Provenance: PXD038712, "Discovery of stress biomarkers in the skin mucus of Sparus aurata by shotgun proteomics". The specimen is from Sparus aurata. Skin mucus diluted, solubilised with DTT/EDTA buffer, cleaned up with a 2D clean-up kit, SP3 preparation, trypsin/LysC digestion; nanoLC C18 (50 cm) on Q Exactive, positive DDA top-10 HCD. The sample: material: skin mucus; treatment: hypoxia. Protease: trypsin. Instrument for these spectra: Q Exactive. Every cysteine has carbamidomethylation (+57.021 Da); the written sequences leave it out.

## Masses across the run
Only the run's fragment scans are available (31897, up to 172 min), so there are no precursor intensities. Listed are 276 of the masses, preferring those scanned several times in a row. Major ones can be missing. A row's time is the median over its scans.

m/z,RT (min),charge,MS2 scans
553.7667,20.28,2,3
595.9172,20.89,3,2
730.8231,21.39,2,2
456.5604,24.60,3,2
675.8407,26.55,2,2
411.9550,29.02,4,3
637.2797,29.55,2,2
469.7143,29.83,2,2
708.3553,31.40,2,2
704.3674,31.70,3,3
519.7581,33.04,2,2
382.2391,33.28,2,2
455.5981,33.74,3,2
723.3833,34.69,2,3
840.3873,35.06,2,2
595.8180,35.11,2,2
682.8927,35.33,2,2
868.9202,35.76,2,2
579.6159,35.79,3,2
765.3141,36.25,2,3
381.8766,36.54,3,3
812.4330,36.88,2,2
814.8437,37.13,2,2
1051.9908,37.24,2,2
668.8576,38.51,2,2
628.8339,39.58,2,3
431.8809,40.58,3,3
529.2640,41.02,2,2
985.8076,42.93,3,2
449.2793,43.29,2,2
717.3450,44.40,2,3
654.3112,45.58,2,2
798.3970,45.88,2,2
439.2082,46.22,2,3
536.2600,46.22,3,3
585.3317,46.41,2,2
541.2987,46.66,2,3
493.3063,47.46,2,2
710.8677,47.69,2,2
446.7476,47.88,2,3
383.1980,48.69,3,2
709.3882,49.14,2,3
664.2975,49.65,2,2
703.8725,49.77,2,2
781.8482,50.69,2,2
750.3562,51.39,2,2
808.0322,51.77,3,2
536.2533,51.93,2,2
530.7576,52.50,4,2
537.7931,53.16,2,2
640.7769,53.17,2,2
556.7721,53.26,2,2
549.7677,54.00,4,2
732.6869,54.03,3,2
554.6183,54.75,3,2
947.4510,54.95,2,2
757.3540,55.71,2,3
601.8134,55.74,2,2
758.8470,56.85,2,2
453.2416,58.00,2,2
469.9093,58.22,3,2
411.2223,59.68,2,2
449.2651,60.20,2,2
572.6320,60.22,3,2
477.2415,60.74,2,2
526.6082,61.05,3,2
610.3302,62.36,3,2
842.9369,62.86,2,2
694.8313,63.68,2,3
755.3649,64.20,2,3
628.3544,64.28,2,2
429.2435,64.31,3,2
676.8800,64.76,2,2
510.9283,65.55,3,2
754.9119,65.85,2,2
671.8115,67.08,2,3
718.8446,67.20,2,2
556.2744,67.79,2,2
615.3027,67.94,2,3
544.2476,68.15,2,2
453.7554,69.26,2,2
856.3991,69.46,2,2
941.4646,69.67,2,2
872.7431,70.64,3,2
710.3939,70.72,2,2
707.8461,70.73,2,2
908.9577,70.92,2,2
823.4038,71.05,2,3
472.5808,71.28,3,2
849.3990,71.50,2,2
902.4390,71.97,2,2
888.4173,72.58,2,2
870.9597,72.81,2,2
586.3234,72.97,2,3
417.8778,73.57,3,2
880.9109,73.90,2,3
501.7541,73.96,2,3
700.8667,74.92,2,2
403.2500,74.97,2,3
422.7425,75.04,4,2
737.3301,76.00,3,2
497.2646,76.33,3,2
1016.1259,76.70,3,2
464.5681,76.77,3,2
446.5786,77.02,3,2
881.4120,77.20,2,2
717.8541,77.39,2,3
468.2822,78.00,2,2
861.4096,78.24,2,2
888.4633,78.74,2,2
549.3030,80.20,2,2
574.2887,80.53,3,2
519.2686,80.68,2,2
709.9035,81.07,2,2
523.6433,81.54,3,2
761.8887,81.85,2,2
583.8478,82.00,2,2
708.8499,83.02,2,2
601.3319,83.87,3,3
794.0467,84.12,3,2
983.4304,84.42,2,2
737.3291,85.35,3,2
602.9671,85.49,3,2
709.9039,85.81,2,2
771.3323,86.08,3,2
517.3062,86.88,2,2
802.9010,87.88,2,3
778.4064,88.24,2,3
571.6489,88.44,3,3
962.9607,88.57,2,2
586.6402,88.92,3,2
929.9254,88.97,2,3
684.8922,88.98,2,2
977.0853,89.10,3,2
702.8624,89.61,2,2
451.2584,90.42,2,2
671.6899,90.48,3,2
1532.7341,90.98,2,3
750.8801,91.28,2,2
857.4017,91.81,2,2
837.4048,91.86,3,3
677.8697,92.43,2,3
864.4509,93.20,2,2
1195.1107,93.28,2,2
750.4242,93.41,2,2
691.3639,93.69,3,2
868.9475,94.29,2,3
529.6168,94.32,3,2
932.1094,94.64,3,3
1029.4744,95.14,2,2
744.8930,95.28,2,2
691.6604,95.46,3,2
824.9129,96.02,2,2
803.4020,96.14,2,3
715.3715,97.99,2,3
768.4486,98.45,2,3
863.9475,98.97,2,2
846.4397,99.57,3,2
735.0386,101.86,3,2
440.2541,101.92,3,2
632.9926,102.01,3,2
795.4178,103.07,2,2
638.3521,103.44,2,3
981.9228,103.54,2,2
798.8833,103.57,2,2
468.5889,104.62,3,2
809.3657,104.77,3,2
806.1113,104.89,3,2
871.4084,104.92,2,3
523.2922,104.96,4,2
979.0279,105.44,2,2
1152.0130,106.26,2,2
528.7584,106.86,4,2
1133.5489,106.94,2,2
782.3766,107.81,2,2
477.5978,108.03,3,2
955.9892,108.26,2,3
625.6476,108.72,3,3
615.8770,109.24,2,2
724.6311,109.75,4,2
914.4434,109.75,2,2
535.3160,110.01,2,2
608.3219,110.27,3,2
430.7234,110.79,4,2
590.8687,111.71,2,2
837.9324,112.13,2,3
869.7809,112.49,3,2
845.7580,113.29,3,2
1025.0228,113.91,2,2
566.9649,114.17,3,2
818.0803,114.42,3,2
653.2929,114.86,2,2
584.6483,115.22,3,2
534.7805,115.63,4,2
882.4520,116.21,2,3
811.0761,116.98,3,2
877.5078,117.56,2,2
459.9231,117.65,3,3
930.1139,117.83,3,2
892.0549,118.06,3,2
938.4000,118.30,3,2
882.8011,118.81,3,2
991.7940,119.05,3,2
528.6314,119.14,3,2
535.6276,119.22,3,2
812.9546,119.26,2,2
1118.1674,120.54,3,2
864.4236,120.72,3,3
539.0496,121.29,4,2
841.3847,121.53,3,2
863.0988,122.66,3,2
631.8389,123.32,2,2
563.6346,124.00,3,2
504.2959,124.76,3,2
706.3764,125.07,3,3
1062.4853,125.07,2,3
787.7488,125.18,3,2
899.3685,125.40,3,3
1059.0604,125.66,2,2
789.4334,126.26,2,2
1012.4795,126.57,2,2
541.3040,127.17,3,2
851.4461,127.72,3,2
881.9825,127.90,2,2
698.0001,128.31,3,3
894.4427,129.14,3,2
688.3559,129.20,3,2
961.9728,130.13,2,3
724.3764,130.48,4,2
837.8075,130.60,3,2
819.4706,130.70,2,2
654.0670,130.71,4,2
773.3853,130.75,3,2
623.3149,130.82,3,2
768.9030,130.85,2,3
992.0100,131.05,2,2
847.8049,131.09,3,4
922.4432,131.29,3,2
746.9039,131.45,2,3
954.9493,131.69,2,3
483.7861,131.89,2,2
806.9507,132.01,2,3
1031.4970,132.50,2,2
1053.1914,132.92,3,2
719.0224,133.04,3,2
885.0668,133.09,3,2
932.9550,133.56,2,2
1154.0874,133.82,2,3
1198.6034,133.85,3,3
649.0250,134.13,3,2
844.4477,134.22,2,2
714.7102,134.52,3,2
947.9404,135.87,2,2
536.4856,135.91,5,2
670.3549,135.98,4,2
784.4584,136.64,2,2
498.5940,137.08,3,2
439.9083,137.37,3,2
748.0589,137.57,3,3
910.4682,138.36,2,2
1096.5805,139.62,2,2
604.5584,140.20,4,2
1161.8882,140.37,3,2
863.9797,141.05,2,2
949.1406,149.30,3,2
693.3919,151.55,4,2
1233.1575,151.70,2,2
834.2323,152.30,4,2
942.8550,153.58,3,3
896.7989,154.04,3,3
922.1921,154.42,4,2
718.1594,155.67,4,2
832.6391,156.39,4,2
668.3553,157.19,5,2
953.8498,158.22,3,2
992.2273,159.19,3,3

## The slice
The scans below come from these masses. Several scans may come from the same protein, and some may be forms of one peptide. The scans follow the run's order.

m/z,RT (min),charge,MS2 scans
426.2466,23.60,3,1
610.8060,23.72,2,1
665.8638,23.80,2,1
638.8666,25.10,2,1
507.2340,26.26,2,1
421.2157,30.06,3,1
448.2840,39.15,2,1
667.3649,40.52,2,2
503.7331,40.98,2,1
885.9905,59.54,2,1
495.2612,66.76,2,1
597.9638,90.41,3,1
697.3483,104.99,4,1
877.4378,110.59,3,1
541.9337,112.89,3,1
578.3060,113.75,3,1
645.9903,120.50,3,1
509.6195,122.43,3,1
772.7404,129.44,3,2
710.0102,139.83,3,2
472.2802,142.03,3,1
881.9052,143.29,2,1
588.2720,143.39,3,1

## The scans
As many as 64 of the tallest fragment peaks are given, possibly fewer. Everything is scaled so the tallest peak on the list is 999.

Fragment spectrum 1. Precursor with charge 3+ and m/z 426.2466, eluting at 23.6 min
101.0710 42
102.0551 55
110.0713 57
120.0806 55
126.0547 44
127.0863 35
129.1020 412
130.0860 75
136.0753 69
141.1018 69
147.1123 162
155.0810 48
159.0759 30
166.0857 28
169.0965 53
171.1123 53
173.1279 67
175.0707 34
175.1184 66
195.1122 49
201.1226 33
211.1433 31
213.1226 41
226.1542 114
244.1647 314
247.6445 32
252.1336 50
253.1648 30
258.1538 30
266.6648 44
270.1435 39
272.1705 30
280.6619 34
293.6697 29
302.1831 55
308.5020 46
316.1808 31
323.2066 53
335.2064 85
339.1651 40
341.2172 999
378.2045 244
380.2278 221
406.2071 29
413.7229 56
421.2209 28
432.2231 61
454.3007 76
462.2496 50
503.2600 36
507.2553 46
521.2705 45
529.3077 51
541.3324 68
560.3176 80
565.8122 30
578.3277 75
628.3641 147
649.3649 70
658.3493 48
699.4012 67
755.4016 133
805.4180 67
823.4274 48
Interpretation: KPPGPTASSLPPK (very strong)
From: Envoplakin-like (LOC115575925, A0A671U1Y1)
Fragment ions: internal-PG-CO at 127.0863, y1-H2O at 129.1020, y1-NH3 at 130.0860, y1 at 147.1123, internal-PG at 155.0810, internal-AS at 159.0759, y3^2 at 171.1123, internal-SL-CO at 173.1279, internal-SS at 175.0707, internal-PP at 195.1122, internal-SL at 201.1226, internal-LP at 211.1433, b2 at 226.1542, y2 at 244.1647, internal-PPG at 252.1336, internal-PTA at 270.1435, b6-H2O^2 at 280.6619, b7-H2O^2 at 316.1808, b3 at 323.2066, y3 at 341.2172, b4 at 380.2278, y4 at 454.3007, internal-PPGPTA at 521.2705, y5 at 541.3324, b6-H2O at 560.3176, b12^2 at 565.8122, b6 at 578.3277, y6 at 628.3641, b7 at 649.3649, y7 at 699.4012, b9-H2O at 805.4180, b9 at 823.4274

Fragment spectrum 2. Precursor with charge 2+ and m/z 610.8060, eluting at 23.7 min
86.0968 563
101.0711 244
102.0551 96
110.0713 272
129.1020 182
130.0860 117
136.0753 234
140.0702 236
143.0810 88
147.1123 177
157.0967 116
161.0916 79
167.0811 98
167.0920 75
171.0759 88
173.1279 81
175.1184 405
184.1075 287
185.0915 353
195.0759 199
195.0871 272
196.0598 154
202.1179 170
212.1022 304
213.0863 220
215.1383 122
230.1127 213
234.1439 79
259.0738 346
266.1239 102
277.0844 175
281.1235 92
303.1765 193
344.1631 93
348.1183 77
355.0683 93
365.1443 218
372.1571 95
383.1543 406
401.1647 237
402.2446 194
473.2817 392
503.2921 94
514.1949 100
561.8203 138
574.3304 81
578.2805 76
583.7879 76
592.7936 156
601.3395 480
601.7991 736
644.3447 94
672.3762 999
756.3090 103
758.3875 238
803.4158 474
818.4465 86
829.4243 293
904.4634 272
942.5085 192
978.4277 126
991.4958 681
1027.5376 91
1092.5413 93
Interpretation: QTSTMAQAVQR (very strong)
From: Envoplakin-like (LOC115575925, A0A671U1Y1)
Fragment ions: a1 at 101.0711, y1 at 175.1184, a2 at 202.1179, b2-H2O at 212.1022, b2-NH3 at 213.0863, b2 at 230.1127, y2 at 303.1765, b4-NH3 at 401.1647, y3 at 402.2446, y4 at 473.2817, y5 at 601.3395, precursor-H2O^2 at 601.7991, y6 at 672.3762, y7 at 803.4158, y8 at 904.4634, y9 at 991.4958, y10 at 1092.5413

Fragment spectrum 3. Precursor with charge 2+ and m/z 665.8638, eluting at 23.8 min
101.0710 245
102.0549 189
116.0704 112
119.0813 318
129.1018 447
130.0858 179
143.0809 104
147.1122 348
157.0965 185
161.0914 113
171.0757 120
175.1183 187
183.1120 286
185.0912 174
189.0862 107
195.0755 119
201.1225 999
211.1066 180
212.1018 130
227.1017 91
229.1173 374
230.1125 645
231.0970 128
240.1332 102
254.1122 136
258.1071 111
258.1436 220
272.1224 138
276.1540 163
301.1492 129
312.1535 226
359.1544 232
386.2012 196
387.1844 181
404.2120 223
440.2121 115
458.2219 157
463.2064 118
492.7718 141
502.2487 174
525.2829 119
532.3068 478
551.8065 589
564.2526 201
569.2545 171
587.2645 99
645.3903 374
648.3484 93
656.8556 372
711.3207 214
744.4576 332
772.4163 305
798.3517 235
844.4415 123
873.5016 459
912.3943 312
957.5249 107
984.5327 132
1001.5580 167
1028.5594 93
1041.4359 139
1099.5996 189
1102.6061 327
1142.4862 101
Interpretation: EVTQEVIKQEK (very strong)
From: Envoplakin-like (LOC115575925, A0A671U1Y1)
Fragment ions: imm Q at 101.0710, a1 at 102.0549, y1-H2O at 129.1018, y1-NH3 at 130.0858, y1 at 147.1122, a2 at 201.1225, b2-H2O at 211.1066, internal-TQ-H2O at 212.1018, b2 at 229.1173, internal-TQ at 230.1125, internal-QE at 258.1071, y2-H2O at 258.1436, y2 at 276.1540, b3-H2O at 312.1535, internal-TQE at 359.1544, y3-H2O at 386.2012, y3-NH3 at 387.1844, y3 at 404.2120, b4-H2O at 440.2121, b4 at 458.2219, y8-NH3^2 at 492.7718, y4 at 532.3068, y9^2 at 551.8065, b5-H2O at 569.2545, b5 at 587.2645, y5 at 645.3903, precursor-H2O^2 at 656.8556, y6 at 744.4576, y7 at 873.5016, y8-NH3 at 984.5327, y8 at 1001.5580, y9 at 1102.6061

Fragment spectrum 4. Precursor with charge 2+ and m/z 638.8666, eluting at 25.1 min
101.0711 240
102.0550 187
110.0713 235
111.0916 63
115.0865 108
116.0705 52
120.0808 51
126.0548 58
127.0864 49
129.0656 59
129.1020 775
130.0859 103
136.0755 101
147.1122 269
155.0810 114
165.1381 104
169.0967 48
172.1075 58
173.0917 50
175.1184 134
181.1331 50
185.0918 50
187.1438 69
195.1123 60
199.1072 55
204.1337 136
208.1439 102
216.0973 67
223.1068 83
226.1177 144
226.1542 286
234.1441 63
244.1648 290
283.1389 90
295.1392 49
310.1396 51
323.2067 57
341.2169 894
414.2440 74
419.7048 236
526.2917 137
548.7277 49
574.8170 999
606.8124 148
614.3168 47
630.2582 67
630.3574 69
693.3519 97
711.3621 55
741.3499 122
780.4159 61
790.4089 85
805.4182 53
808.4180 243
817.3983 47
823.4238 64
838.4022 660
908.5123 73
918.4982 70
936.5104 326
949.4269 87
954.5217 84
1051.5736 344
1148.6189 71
The same neutral mass as scan 1, in a different charge state. The peaks in common include scan 1's b2, b3, b9, y1, y2 and y3.
Interpretation: KPPGPTASSLPPK (very strong)
From: Envoplakin-like (LOC115575925, A0A671U1Y1)
Fragment ions: internal-PG-CO at 127.0864, y1-H2O at 129.1020, y1-NH3 at 130.0859, y1 at 147.1122, internal-PG at 155.0810, internal-TA at 173.0917, internal-PP at 195.1123, internal-PT at 199.1072, b2-H2O at 208.1439, b2 at 226.1542, y2 at 244.1648, b3 at 323.2067, y3 at 341.2169, y11^2 at 526.2917, y12^2 at 574.8170, b9-H2O at 805.4182, b9 at 823.4238, a10 at 908.5123, b10-H2O at 918.4982, b10 at 936.5104, y10 at 954.5217, y11 at 1051.5736, y12 at 1148.6189

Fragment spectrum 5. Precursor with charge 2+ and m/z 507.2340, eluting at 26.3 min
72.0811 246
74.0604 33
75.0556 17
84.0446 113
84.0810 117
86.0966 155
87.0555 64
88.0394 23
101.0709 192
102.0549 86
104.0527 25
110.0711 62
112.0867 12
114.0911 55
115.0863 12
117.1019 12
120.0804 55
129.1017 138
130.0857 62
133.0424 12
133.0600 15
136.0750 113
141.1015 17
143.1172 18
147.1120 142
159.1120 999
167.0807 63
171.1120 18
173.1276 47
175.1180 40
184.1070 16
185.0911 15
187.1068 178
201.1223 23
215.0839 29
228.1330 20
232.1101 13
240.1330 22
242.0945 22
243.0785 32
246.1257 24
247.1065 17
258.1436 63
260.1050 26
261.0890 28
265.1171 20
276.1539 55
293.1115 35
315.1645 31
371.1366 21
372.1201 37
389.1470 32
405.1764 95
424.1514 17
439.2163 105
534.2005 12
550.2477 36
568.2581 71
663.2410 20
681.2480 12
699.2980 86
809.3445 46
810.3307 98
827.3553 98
Interpretation: SVQMEYEK (very strong)
From: Envoplakin-like (LOC115575925, A0A671U1Y1)
Fragment ions: imm V at 72.0811, imm E-H2O at 84.0446, imm K-NH3 at 84.0810, imm Q at 101.0709, imm E at 102.0549, imm M at 104.0527, y1-H2O at 129.1017, y1-NH3 at 130.0857, imm Y at 136.0750, y1 at 147.1120, a2 at 159.1120, b2 at 187.1068, internal-VQ at 228.1330, internal-QM-CO at 232.1101, internal-ME-H2O at 243.0785, y2-H2O at 258.1436, internal-QM at 260.1050, internal-ME at 261.0890, internal-EY-CO at 265.1171, y2 at 276.1539, internal-EY at 293.1115, b3 at 315.1645, internal-QME-H2O at 371.1366, internal-QME at 389.1470, y6-H2O^2 at 405.1764, internal-MEY at 424.1514, y3 at 439.2163, y4-H2O at 550.2477, y4 at 568.2581, y5 at 699.2980, y6-H2O at 809.3445, y6-NH3 at 810.3307, y6 at 827.3553

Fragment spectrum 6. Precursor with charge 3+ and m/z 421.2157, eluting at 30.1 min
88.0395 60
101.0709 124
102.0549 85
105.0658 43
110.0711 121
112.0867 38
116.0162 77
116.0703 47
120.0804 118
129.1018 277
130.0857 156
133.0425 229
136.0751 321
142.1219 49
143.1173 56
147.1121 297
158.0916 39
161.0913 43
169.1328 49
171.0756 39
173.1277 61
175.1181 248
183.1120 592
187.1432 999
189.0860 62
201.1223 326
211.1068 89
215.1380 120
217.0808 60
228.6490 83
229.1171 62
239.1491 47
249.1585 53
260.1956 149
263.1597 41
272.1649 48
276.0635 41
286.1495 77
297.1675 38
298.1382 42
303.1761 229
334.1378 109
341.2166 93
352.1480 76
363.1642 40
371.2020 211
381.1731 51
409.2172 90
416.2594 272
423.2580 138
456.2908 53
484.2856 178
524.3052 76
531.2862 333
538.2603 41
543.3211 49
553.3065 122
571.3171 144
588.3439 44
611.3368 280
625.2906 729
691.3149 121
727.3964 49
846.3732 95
Interpretation: VRDLSCDLQR (very strong)
From: Envoplakin-like (LOC115575925, A0A671U1Y1)
Fragment ions: imm D at 88.0395, imm Q at 101.0709, imm R-NH3 at 112.0867, b2-NH3^2 at 120.0804, imm C(cam) at 133.0425, y1-NH3 at 158.0916, y1 at 175.1181, b2-NH3 at 239.1491, y2-NH3 at 286.1495, y2 at 303.1761, b3 at 371.2020, y3 at 416.2594, a4 at 456.2908, b4 at 484.2856, y4 at 531.2862, a5 at 543.3211, b5-H2O at 553.3065, b5 at 571.3171, y5 at 691.3149, b7 at 846.3732

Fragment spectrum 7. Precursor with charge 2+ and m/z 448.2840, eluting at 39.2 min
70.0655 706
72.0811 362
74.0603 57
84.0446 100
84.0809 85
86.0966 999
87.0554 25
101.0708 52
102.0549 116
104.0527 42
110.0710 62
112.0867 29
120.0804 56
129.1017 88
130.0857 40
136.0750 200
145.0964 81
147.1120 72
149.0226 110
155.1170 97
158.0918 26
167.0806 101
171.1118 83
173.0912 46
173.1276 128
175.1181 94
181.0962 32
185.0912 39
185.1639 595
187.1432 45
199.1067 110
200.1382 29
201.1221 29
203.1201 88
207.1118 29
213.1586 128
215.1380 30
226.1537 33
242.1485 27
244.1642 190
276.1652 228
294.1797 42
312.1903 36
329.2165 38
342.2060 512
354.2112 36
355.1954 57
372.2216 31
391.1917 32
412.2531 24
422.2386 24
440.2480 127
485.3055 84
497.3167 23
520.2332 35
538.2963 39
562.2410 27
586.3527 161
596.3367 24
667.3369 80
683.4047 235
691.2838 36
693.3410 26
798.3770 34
Interpretation: VIPTIQPK (very strong)
From: Envoplakin-like (LOC115575925, A0A671U1Y1)
Fragment ions: imm P at 70.0655, imm V at 72.0811, imm T at 74.0603, imm Q-NH3 at 84.0446, imm K-NH3 at 84.0809, imm L/I at 86.0966, imm Q at 101.0708, y1-H2O at 129.1017, y1-NH3 at 130.0857, y1 at 147.1120, internal-PT-CO at 171.1118, internal-PT-H2O at 181.0962, a2 at 185.1639, internal-TI-CO at 187.1432, internal-PT at 199.1067, b2 at 213.1586, internal-TI at 215.1380, y2-H2O at 226.1537, internal-IQ at 242.1485, y2 at 244.1642, internal-IPT-H2O at 294.1797, internal-IPT at 312.1903, y6^2 at 342.2060, y3-H2O at 354.2112, y3-NH3 at 355.1954, y3 at 372.2216, internal-PTIQ at 440.2480, y4 at 485.3055, y5 at 586.3527, y6 at 683.4047

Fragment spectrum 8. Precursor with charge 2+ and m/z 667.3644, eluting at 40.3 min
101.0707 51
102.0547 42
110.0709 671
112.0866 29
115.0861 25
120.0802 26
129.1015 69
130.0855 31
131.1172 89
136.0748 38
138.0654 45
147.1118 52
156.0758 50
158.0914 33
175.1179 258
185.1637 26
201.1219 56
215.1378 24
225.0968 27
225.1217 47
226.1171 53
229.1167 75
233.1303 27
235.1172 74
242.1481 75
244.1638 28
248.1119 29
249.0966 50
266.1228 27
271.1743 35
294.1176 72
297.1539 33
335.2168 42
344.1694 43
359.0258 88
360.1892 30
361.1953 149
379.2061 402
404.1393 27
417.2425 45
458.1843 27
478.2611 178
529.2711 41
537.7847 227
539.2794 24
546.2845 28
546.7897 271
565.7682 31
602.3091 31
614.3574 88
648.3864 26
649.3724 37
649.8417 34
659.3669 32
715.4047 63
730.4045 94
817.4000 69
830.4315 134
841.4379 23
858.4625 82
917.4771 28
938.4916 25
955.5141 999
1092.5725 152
Interpretation: LQHPQALEIER (very strong)
From: Envoplakin-like (LOC115575925, A0A671U1Y1)
Fragment ions: imm Q at 101.0707, imm E at 102.0547, imm H at 110.0709, imm R-NH3 at 112.0866, y1-NH3 at 158.0914, y1 at 175.1179, b2-NH3 at 225.1217, internal-PQ at 226.1171, internal-HP at 235.1172, b2 at 242.1481, internal-QH at 266.1228, internal-PQA at 297.1539, b3-H2O at 361.1953, b3 at 379.2061, y3 at 417.2425, y8^2 at 478.2611, y9-H2O^2 at 537.7847, internal-PQALE at 539.2794, y4 at 546.2845, y9^2 at 546.7897, y10-NH3^2 at 602.3091, y5 at 659.3669, y6 at 730.4045, y7-NH3 at 841.4379, y7 at 858.4625, b8 at 917.4771, y8-NH3 at 938.4916, y8 at 955.5141, y9 at 1092.5725

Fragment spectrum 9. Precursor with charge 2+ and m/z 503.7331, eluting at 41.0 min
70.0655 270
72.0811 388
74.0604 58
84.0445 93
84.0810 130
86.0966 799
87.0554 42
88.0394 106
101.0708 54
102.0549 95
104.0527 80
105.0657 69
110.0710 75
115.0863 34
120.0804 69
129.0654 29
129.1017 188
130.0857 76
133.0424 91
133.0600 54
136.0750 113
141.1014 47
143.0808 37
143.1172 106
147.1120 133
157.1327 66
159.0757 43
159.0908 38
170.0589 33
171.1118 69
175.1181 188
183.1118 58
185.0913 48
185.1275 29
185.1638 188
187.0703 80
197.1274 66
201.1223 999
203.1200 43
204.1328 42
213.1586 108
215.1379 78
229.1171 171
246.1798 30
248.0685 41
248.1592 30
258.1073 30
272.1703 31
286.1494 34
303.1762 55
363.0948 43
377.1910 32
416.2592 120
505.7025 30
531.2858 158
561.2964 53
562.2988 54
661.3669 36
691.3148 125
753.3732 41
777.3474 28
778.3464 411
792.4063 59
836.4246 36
Against scan 6, this peptide measures about 255.17 Da lighter. Shared peaks include that scan's y1, y2, y3, y4 and y5. Moved by the same mass: that scan's b4 to 229.1171 (b2 here).
Interpretation: DLSCDLQR (very strong)
From: Envoplakin-like (LOC115575925, A0A671U1Y1)
Fragment ions: imm Q-NH3 at 84.0445, imm L/I at 86.0966, a1 at 88.0394, imm Q at 101.0708, imm C(cam) at 133.0424, y1 at 175.1181, a2 at 201.1223, b2 at 229.1171, internal-SC at 248.0685, y2-NH3 at 286.1494, y2 at 303.1762, internal-SCD at 363.0948, y3 at 416.2592, y4 at 531.2858, y5 at 691.3148, y6 at 778.3464

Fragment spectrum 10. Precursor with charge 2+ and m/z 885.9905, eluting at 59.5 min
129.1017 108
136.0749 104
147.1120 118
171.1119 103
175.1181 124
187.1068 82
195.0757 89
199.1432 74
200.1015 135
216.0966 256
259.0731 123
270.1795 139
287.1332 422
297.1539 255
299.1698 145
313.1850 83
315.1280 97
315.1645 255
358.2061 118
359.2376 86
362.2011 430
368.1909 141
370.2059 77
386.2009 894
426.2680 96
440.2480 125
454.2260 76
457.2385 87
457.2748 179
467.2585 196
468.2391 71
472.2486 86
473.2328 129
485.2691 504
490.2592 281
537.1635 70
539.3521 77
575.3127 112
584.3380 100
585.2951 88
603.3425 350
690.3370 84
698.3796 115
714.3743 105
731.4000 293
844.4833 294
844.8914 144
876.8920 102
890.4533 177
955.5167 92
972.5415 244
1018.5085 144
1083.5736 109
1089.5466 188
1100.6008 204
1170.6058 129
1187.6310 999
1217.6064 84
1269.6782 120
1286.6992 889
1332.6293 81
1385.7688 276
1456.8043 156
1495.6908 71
Interpretation: VSQAVVSQQLQLQSQK (very strong)
From: Envoplakin-like (LOC115575925, A0A671U1Y1)
Fragment ions: y1-H2O at 129.1017, y1 at 147.1120, internal-AV at 171.1119, b2 at 187.1068, internal-VV at 199.1432, internal-QA at 200.1015, internal-SQ at 216.0966, internal-AVV at 270.1795, internal-SQA at 287.1332, b3-H2O at 297.1539, internal-QAV at 299.1698, b3 at 315.1645, a4 at 358.2061, y3 at 362.2011, b4-H2O at 368.1909, internal-QQL at 370.2059, b4 at 386.2009, internal-SQQL at 457.2385, a5 at 457.2748, b5-H2O at 467.2585, b5-NH3 at 468.2391, y4-H2O at 472.2486, y4-NH3 at 473.2328, b5 at 485.2691, y4 at 490.2592, b6 at 584.3380, y5 at 603.3425, y6-NH3 at 714.3743, y6 at 731.4000, y7 at 844.4833, y8-NH3 at 955.5167, y8 at 972.5415, y9-NH3 at 1083.5736, y9 at 1100.6008, y10-NH3 at 1170.6058, y10 at 1187.6310, y11-NH3 at 1269.6782, y11 at 1286.6992, y12 at 1385.7688, y13 at 1456.8043

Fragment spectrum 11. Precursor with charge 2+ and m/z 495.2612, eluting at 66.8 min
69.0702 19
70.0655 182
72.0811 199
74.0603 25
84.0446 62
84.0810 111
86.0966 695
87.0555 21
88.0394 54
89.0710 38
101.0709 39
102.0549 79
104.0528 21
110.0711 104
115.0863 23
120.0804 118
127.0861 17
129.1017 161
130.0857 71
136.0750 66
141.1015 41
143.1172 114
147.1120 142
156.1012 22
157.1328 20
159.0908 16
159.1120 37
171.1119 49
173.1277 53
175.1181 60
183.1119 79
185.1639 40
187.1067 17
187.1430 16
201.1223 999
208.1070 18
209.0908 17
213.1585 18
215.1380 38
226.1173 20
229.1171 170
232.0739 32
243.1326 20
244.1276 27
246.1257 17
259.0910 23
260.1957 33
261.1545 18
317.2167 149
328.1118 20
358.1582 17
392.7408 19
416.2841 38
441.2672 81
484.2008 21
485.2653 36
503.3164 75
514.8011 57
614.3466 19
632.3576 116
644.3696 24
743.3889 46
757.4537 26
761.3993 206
Interpretation: DLEESVGLK (very strong)
From: Envoplakin-like (LOC115575925, A0A671U1Y1)
Fragment ions: imm V at 72.0811, imm E-H2O at 84.0446, imm K-NH3 at 84.0810, imm L/I at 86.0966, a1 at 88.0394, imm E at 102.0549, y1-H2O at 129.1017, y1-NH3 at 130.0857, internal-GL-CO at 143.1172, y1 at 147.1120, internal-SV-CO at 159.1120, internal-GL at 171.1119, internal-SV at 187.1067, a2 at 201.1223, internal-LE-CO at 215.1380, internal-SVG-H2O at 226.1173, b2 at 229.1171, internal-LE at 243.1326, internal-SVG at 244.1276, internal-EE at 259.0910, y2 at 260.1957, y3 at 317.2167, b3 at 358.1582, y4 at 416.2841, y5 at 503.3164, y6-H2O at 614.3466, y6 at 632.3576, y7-H2O at 743.3889, y7 at 761.3993

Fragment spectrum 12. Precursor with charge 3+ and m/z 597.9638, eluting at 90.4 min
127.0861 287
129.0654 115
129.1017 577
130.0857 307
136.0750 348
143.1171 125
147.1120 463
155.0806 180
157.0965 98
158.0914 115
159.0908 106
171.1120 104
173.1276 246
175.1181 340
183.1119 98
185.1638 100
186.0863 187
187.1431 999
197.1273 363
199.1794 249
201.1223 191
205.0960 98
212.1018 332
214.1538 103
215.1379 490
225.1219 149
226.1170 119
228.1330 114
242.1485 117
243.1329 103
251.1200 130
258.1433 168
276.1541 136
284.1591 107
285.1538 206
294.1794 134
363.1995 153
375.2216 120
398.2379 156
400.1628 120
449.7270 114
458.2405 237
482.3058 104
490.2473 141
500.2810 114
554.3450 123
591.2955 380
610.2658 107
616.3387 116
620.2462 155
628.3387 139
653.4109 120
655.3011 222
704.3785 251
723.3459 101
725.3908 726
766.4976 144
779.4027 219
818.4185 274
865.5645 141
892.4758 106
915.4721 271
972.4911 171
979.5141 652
Interpretation: QLNSETFGPNLTDVEK (very strong)
From: Envoplakin-like (LOC115575925, A0A671U1Y1)
Fragment ions: y1-H2O at 129.1017, y1-NH3 at 130.0857, y1 at 147.1120, a2 at 214.1538, b2-NH3 at 225.1219, b2 at 242.1485, y2-H2O at 258.1433, y2 at 276.1541, y3 at 375.2216, y8-NH3^2 at 449.7270, y8^2 at 458.2405, y4 at 490.2473, y5 at 591.2955, b6-H2O at 655.3011, y6 at 704.3785, y7 at 818.4185, y8 at 915.4721, y9 at 972.4911

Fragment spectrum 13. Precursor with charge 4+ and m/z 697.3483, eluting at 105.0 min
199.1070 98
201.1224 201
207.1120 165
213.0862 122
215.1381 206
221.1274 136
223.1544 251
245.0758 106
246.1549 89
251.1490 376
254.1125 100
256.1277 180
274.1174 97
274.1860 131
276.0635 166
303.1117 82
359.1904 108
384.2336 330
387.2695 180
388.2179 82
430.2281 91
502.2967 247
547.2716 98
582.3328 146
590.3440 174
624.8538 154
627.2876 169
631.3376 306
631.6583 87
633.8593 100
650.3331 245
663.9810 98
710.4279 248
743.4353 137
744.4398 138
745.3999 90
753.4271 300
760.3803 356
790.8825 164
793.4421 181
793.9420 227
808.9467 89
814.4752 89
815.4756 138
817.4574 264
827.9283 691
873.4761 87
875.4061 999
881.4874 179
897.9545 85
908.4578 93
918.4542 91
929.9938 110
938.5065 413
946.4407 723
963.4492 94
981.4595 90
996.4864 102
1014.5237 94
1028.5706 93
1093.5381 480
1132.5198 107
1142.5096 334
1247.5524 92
Interpretation: RVQPTKPTTAVSLCDWADEEDIVR (very strong)
From: Envoplakin-like (LOC115575925, A0A671U1Y1)
Fragment ions: internal-PT at 199.1070, internal-SL at 201.1224, internal-DE at 245.0758, y2 at 274.1860, internal-CD at 276.0635, internal-TAVS at 359.1904, b3 at 384.2336, y3 at 387.2695, y4 at 502.2967, b5 at 582.3328, b11^2 at 590.3440, b12-H2O^2 at 624.8538, y5 at 631.3376, b12^2 at 633.8593, b6 at 710.4279, y6 at 760.3803, b15^2 at 827.9283, y7 at 875.4061, y8 at 946.4407, y9 at 1132.5198, y10 at 1247.5524

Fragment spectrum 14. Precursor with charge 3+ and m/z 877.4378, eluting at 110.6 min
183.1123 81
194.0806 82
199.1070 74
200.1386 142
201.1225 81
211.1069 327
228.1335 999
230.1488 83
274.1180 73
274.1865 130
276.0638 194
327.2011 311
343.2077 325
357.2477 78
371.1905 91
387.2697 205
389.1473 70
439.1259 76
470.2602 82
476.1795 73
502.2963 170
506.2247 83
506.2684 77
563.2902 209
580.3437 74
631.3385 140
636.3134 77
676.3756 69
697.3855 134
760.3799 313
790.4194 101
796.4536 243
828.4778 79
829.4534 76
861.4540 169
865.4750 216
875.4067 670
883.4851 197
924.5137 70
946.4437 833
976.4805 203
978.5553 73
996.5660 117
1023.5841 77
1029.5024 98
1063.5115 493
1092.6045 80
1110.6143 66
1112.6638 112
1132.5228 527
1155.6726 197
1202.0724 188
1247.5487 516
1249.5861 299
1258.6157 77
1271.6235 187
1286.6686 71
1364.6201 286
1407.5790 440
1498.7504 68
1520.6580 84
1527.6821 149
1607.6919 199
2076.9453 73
Compared with scan 13, the neutral mass is about 156.07 Da lighter. Recurring here: scan 13's y3, y4, y5, y6, y7, y8, y9 and y10.
Interpretation: VQPTKPTTAVSLCDWADEEDIVR (strong)
From: Envoplakin-like (LOC115575925, A0A671U1Y1)
Fragment ions: internal-SL-H2O at 183.1123, internal-PT at 199.1070, a2 at 200.1386, internal-SL at 201.1225, b2-NH3 at 211.1069, b2 at 228.1335, internal-TK at 230.1488, y2 at 274.1865, internal-CD at 276.0638, internal-PTK at 327.2011, internal-PTTA at 371.1905, y3 at 387.2697, internal-LCD at 389.1473, internal-PTTAV at 470.2602, internal-SLCD at 476.1795, y4 at 502.2963, y5 at 631.3385, y6 at 760.3799, y7 at 875.4067, b9 at 924.5137, y8 at 946.4437, b10 at 1023.5841, b11-H2O at 1092.6045, b11 at 1110.6143, y9 at 1132.5228, y21^2 at 1202.0724, y10 at 1247.5487, y11 at 1407.5790, b14 at 1498.7504, y12 at 1520.6580, y13 at 1607.6919, y18 at 2076.9453
Likely co-fragmented peptide: LNYDWSDANLGYPAR, 2+, precursor 877.91. Ions: y3 at 343.2077, b4 at 506.2247, y4 at 506.2684, y5 at 563.2902, y6 at 676.3756, y7 at 790.4194, y8 at 861.4540, y9 at 976.4805, y10 at 1063.5115, y11 at 1249.5861, y12 at 1364.6201, y13 at 1527.6821

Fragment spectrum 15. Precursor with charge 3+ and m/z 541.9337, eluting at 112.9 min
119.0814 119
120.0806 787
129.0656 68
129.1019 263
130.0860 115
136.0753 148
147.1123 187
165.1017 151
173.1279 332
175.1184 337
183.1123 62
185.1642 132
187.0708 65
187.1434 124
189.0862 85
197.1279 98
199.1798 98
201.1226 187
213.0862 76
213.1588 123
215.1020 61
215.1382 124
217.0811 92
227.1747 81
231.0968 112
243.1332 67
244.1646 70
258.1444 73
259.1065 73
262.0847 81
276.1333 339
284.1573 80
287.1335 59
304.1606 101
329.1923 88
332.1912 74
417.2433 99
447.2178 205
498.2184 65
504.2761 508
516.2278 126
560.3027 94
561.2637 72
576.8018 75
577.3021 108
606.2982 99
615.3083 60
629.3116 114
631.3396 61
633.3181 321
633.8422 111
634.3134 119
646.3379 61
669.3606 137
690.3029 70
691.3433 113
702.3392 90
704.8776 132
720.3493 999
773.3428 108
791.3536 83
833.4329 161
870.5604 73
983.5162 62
Interpretation: FQVDAETLSESLER (very strong)
From: Envoplakin-like (LOC115575925, A0A671U1Y1)
Fragment ions: imm F at 120.0806, internal-LS-CO at 173.1279, y1 at 175.1184, internal-LS-H2O at 183.1123, internal-DA at 187.0708, internal-TL-CO at 187.1434, internal-SE-CO at 189.0862, internal-TL-H2O at 197.1279, internal-LS at 201.1226, internal-ET-H2O at 213.0862, internal-VD at 215.1020, internal-TL at 215.1382, internal-SE at 217.0811, internal-ET at 231.0968, internal-LE at 243.1332, b2-NH3 at 259.1065, b2 at 276.1333, y2-NH3 at 287.1335, y2 at 304.1606, y3 at 417.2433, y4 at 504.2761, b5 at 561.2637, y5-H2O at 615.3083, y5 at 633.3181, b6 at 690.3029, y6-H2O at 702.3392, y6 at 720.3493, b7-H2O at 773.3428, b7 at 791.3536, y7 at 833.4329

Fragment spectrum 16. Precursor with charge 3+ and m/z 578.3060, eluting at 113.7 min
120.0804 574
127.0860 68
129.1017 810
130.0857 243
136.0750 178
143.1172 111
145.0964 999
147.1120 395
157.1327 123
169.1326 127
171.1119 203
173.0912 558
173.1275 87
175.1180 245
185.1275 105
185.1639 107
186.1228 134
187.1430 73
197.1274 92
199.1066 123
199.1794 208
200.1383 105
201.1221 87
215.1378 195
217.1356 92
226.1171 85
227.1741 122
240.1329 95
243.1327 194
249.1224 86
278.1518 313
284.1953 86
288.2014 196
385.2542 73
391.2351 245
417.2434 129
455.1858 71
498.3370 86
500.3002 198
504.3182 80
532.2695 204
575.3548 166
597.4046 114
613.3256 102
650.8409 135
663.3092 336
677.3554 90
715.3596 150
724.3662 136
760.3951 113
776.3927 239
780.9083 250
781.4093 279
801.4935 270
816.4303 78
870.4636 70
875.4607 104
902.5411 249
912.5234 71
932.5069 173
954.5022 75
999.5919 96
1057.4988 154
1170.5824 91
Interpretation: TALEEEKDEIAILMK (very strong)
From: Envoplakin-like (LOC115575925, A0A671U1Y1)
Fragment ions: y1-H2O at 129.1017, y1-NH3 at 130.0857, a2 at 145.0964, y1 at 147.1120, b2 at 173.0912, y2 at 278.1518, y3 at 391.2351, y4 at 504.3182, y5 at 575.3548, y11-H2O^2 at 650.8409, y12-H2O^2 at 715.3596, y12^2 at 724.3662, y13^2 at 780.9083, y13^2 13C at 781.4093, y14^2 at 816.4303, y8 at 932.5069
Likely co-fragmented peptide: GVPTGFVLPIR, 2+, precursor 578.35. Ions: y1 at 175.1180, y2 at 288.2014, y3 at 385.2542, y4 at 498.3370, y5 at 597.4046, y7 at 801.4935, y8 at 902.5411, y9 at 999.5919

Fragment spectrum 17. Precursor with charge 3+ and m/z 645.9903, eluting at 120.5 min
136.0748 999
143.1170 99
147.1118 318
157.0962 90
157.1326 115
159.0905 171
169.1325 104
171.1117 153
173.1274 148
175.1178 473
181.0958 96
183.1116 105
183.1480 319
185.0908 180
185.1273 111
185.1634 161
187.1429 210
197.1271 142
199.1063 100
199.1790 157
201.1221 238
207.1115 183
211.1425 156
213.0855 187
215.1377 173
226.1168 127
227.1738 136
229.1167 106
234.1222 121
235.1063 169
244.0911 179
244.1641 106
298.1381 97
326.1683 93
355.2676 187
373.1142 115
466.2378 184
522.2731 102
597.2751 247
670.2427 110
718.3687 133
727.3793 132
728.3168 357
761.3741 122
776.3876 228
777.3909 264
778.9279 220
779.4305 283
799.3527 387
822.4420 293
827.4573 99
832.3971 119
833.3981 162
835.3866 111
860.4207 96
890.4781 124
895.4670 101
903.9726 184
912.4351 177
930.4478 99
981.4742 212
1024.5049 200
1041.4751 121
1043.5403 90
Interpretation: KLIPDCPAELAMMYQR (very strong)
From: Glutathione S-transferase rho (LOC115579343, A0A671U158)
Fragment ions: imm Y at 136.0748, b3-H2O^2 at 169.1325, y1 at 175.1178, internal-PAE at 298.1381, internal-IPD at 326.1683, b3 at 355.2676, internal-PDC at 373.1142, y3 at 466.2378, y4 at 597.2751, internal-PDCPAE at 670.2427, b6 at 727.3793, y5 at 728.3168, y6 at 799.3527, b8 at 895.4670, y7 at 912.4351, b9 at 1024.5049, y8 at 1041.4751

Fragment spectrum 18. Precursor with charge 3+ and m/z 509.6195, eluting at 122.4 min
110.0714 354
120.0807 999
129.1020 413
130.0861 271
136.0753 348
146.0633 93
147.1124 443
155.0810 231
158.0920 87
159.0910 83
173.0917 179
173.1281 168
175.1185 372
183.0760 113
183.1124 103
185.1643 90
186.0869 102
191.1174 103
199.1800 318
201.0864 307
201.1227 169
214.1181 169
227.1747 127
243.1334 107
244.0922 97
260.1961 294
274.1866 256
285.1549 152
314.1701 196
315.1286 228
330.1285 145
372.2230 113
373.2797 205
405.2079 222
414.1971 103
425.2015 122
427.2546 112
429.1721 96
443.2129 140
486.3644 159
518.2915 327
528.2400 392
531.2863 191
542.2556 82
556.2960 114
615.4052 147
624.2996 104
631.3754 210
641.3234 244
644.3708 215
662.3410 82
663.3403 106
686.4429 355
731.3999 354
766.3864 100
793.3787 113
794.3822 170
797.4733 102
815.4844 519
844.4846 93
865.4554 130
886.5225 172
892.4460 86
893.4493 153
Interpretation: VNAENLAEAELLLK (very strong)
From: Envoplakin-like (LOC115575925, A0A671U1Y1)
Fragment ions: y1-H2O at 129.1020, y1-NH3 at 130.0861, y1 at 147.1124, b2 at 214.1181, y2 at 260.1961, b3 at 285.1549, internal-LAE at 314.1701, internal-NAE at 315.1286, internal-EAE at 330.1285, y3 at 373.2797, b4 at 414.1971, internal-AELL at 427.2546, internal-NAEN at 429.1721, internal-EAEL at 443.2129, y4 at 486.3644, b5 at 528.2400, y5 at 615.4052, b6-NH3 at 624.2996, b6 at 641.3234, y6 at 686.4429, y7-H2O at 797.4733, y7 at 815.4844, y8 at 886.5225
Likely co-fragmented peptide: FNRPFMVIITER, 3+, precursor 508.28. Ions: y1 at 175.1185, y3 at 405.2079, y4 at 518.2915, y5 at 631.3754, b5 at 662.3410, b6 at 793.3787, b7 at 892.4460

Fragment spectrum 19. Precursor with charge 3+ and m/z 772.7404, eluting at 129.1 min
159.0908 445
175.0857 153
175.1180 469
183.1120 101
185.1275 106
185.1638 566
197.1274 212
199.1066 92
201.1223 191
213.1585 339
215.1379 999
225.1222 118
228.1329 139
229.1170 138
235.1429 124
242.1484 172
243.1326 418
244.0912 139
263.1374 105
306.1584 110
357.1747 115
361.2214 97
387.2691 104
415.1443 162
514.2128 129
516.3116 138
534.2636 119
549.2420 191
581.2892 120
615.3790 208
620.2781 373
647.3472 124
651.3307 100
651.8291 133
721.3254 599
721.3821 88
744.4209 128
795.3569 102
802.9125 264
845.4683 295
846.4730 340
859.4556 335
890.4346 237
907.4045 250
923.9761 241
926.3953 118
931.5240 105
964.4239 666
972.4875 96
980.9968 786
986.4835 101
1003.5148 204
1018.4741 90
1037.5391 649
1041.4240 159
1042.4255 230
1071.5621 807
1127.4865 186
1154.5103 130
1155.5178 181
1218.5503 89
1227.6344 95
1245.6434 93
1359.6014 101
Interpretation: EIINELYRVDPETEVELVR (very strong)
From: Envoplakin-like (LOC115575925, A0A671U1Y1)
Fragment ions: y1 at 175.1180, internal-LV-CO at 185.1638, internal-EV-CO at 201.1223, internal-LV at 213.1585, a2 at 215.1379, b2-H2O at 225.1222, internal-IN at 228.1329, internal-EV at 229.1170, b2 at 243.1326, internal-NE at 244.0912, internal-INE at 357.1747, y3 at 387.2691, y4 at 516.3116, internal-YRVD at 534.2636, b5-H2O at 581.2892, y5 at 615.3790, y12^2 at 721.3821, y6 at 744.4209, y13^2 at 802.9125, y7 at 845.4683, y14^2 at 859.4556, y15^2 at 923.9761, y16-NH3^2 at 972.4875, y16^2 at 980.9968, y17^2 at 1037.5391, y9 at 1071.5621, b10-H2O at 1227.6344, b10 at 1245.6434

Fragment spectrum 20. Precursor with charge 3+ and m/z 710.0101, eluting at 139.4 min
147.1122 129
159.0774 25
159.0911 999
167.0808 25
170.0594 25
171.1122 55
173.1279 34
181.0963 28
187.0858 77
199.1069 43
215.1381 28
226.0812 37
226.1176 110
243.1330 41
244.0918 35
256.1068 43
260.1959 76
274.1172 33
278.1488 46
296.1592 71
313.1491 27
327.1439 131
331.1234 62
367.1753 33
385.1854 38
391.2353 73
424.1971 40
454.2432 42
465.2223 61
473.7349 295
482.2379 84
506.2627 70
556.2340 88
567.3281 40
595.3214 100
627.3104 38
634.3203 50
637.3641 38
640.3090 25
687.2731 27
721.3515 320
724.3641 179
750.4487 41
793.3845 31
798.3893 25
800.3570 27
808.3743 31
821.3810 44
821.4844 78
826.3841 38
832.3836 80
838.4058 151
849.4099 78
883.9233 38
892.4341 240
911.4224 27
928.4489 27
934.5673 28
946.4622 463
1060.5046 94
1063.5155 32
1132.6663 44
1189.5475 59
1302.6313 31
Interpretation: ASWPPTWLENPR(cit)GEDIMK (strong)
From: Glutathione S-transferase rho (LOC115579343, A0A671U158)
Fragment ions: y1 at 147.1122, b2 at 159.0774, imm W at 159.0911, internal-PT-CO at 171.1122, internal-PT-H2O at 181.0963, internal-PT at 199.1069, internal-LE-CO at 215.1381, internal-EN-H2O at 226.0812, internal-LE at 243.1330, internal-EN at 244.0918, internal-SW-H2O at 256.1068, internal-SW at 274.1172, y2 at 278.1488, internal-PPT at 296.1592, b3-H2O at 327.1439, internal-PTW-H2O at 367.1753, internal-PTW at 385.1854, y3 at 391.2353, b4-H2O at 424.1971, y8-NH3^2 at 465.2223, y8^2 at 473.7349, internal-WPPT at 482.2379, y4 at 506.2627, internal-PR(cit)GED at 556.2340, internal-PPTWL at 595.3214, internal-PTWLE at 627.3104, b6 at 640.3090, internal-PPTWLE at 724.3641, a7 at 798.3893, b7-H2O at 808.3743, b7 at 826.3841, y7-NH3 at 832.3836, y7 at 849.4099, y15-NH3^2 at 883.9233, y15^2 at 892.4341, y8-H2O at 928.4489, y8 at 946.4622, y9 at 1060.5046, y10 at 1189.5475, y11 at 1302.6313

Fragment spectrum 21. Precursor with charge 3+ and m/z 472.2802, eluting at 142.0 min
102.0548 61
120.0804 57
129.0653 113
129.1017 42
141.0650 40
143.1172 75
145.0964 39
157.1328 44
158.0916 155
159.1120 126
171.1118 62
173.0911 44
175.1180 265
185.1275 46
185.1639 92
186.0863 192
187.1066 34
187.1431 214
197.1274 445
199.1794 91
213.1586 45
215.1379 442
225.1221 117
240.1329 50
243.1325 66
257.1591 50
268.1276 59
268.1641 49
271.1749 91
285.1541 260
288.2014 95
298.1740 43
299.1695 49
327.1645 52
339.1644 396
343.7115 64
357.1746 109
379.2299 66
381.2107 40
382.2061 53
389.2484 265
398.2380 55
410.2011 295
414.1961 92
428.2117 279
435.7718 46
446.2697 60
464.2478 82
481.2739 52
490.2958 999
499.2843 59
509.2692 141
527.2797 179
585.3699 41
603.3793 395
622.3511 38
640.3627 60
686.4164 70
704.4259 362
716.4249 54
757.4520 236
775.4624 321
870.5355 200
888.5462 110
Interpretation: EINAVIATLTTLR (very strong)
From: Envoplakin-like (LOC115575925, A0A671U1Y1)
Fragment ions: a1 at 102.0548, internal-AV-CO at 143.1172, internal-AT-CO at 145.0964, internal-IA-CO at 157.1328, y1-NH3 at 158.0916, internal-AV at 171.1118, internal-AT at 173.0911, y1 at 175.1180, internal-IA at 185.1275, internal-VI-CO at 185.1639, internal-NA at 186.0863, internal-VI at 213.1586, a2 at 215.1379, b2-H2O at 225.1221, b2 at 243.1325, y2-NH3 at 271.1749, internal-NAV at 285.1541, y2 at 288.2014, internal-INA at 299.1695, b3-H2O at 339.1644, y6-H2O^2 at 343.7115, b3 at 357.1746, y7-H2O^2 at 379.2299, y3 at 389.2484, internal-INAV at 398.2380, b4-H2O at 410.2011, b4 at 428.2117, y8-H2O^2 at 435.7718, y4 at 490.2958, a5 at 499.2843, b5-H2O at 509.2692, b5 at 527.2797, y5-H2O at 585.3699, y5 at 603.3793, b6-H2O at 622.3511, b6 at 640.3627, y6-H2O at 686.4164, y6 at 704.4259, y7-H2O at 757.4520, y7 at 775.4624, y8-H2O at 870.5355, y8 at 888.5462

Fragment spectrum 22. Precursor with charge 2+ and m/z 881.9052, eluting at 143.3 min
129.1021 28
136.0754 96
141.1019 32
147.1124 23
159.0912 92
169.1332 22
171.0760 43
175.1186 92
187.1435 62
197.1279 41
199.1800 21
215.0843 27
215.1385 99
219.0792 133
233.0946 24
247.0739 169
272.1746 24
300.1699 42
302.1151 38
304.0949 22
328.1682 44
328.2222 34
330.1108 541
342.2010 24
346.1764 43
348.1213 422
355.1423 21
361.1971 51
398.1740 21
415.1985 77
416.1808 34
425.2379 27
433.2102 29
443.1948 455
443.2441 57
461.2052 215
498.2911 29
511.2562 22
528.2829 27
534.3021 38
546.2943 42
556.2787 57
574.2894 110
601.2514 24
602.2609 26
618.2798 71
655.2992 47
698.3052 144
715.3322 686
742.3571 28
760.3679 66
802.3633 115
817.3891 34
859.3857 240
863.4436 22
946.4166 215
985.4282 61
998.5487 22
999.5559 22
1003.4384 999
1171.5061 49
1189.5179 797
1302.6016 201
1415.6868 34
Interpretation: DMTLLWGSGSPPCWR (very strong)
From: Glutathione S-transferase rho (LOC115579343, A0A671U158)
Fragment ions: imm W at 159.0912, y1 at 175.1186, internal-TL-CO at 187.1435, internal-TL-H2O at 197.1279, internal-MT-H2O at 215.0843, internal-TL at 215.1385, a2 at 219.0792, internal-MT at 233.0946, b2 at 247.0739, internal-LW-CO at 272.1746, internal-LW at 300.1699, internal-MTL-H2O at 328.1682, internal-TLL at 328.2222, b3-H2O at 330.1108, internal-MTL at 346.1764, b3 at 348.1213, internal-PPC at 355.1423, y2 at 361.1971, a4 at 433.2102, b4-H2O at 443.1948, b4 at 461.2052, a5 at 546.2943, b5-H2O at 556.2787, b5 at 574.2894, y4-NH3 at 601.2514, y4 at 618.2798, y5-NH3 at 698.3052, y5 at 715.3322, b6-H2O at 742.3571, b6 at 760.3679, y6 at 802.3633, b7 at 817.3891, y7 at 859.3857, y8 at 946.4166, y9-H2O at 985.4282, y9 at 1003.4384, y10-H2O at 1171.5061, y10 at 1189.5179, y11 at 1302.6016, y12 at 1415.6868

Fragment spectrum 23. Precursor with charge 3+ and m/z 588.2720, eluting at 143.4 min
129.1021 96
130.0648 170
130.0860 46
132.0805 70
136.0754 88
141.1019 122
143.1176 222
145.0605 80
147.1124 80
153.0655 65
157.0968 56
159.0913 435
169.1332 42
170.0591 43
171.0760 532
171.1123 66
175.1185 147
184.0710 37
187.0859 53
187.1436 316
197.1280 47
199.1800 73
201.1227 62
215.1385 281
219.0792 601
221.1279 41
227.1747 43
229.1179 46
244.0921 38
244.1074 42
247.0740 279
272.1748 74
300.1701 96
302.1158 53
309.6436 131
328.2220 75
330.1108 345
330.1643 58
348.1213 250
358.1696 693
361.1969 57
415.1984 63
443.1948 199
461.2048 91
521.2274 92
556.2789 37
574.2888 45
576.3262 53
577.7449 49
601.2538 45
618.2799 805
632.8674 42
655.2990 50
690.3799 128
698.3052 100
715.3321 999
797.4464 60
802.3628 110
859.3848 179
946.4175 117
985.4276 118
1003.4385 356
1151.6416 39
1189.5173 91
Same neutral mass as scan 22, in a different charge state and at about the same time. Shared peaks include that scan's y2, y4, y5, y6, y7, y8, y9 and y10.
Interpretation: DMTLLWGSGSPPCWR (very strong)
From: Glutathione S-transferase rho (LOC115579343, A0A671U158)
Fragment ions: internal-GS at 145.0605, imm W at 159.0913, y1 at 175.1185, internal-TL-CO at 187.1436, internal-TL-H2O at 197.1280, internal-LL-CO at 199.1800, internal-TL at 215.1385, a2 at 219.0792, internal-LL at 227.1747, internal-WG at 244.1074, b2 at 247.0740, internal-LW-CO at 272.1748, internal-LW at 300.1701, y4^2 at 309.6436, internal-TLL at 328.2220, b3-H2O at 330.1108, b3 at 348.1213, y5^2 at 358.1696, y2 at 361.1969, b4-H2O at 443.1948, b4 at 461.2048, y3 at 521.2274, b5-H2O at 556.2789, b5 at 574.2888, y4-NH3 at 601.2538, y4 at 618.2799, y5-NH3 at 698.3052, y5 at 715.3321, y6 at 802.3628, y7 at 859.3848, y8 at 946.4175, y9-H2O at 985.4276, y9 at 1003.4385, y10 at 1189.5173

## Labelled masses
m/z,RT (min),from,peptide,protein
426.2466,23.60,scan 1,KPPGPTASSLPPK,Envoplakin-like (A0A671U1Y1)
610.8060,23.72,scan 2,QTSTMAQAVQR,Envoplakin-like (A0A671U1Y1)
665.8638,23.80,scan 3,EVTQEVIKQEK,Envoplakin-like (A0A671U1Y1)
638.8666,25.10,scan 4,KPPGPTASSLPPK,Envoplakin-like (A0A671U1Y1)
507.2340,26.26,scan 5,SVQMEYEK,Envoplakin-like (A0A671U1Y1)
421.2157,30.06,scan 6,VRDLSCDLQR,Envoplakin-like (A0A671U1Y1)
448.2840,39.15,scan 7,VIPTIQPK,Envoplakin-like (A0A671U1Y1)
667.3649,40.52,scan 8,LQHPQALEIER,Envoplakin-like (A0A671U1Y1)
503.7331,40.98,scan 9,DLSCDLQR,Envoplakin-like (A0A671U1Y1)
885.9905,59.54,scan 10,VSQAVVSQQLQLQSQK,Envoplakin-like (A0A671U1Y1)
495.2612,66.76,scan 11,DLEESVGLK,Envoplakin-like (A0A671U1Y1)
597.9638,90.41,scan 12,QLNSETFGPNLTDVEK,Envoplakin-like (A0A671U1Y1)
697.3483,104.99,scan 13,RVQPTKPTTAVSLCDWADEEDIVR,Envoplakin-like (A0A671U1Y1)
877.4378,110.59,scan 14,VQPTKPTTAVSLCDWADEEDIVR,Envoplakin-like (A0A671U1Y1)
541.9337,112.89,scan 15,FQVDAETLSESLER,Envoplakin-like (A0A671U1Y1)
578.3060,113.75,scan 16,TALEEEKDEIAILMK,Envoplakin-like (A0A671U1Y1)
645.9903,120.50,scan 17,KLIPDCPAELAMMYQR,Glutathione S-transferase rho (A0A671U158)
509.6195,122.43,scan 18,VNAENLAEAELLLK,Envoplakin-like (A0A671U1Y1)
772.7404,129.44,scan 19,EIINELYRVDPETEVELVR,Envoplakin-like (A0A671U1Y1)
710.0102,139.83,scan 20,ASWPPTWLENPR(cit)GEDIMK,Glutathione S-transferase rho (A0A671U158)
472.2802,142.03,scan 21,EINAVIATLTTLR,Envoplakin-like (A0A671U1Y1)
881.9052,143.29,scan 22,DMTLLWGSGSPPCWR,Glutathione S-transferase rho (A0A671U158)
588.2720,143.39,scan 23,DMTLLWGSGSPPCWR,Glutathione S-transferase rho (A0A671U158)

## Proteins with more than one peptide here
- Scans 1, 2, 3, 4, 5, 6, 7, 8, 9, 10, 11, 12, 13, 14, 15, 16, 18, 19 and 21: 18 peptides of Envoplakin-like (LOC115575925, A0A671U1Y1). These scans cover residues 61-74, 86-96, 140-155, 244-251, 319-332, 385-408, 573-585, 783-792, 829-839, 876-891, 893-901, 1109-1116, 1140-1154, 1177-1195, 1213-1225 and 1235-1245 of its 2057 residues.
- Scans 17, 20, 22 and 23: 3 peptides of Glutathione S-transferase rho (LOC115579343, A0A671U158). These scans cover residues 75-89, 158-173 and 277-294 of its 296 residues.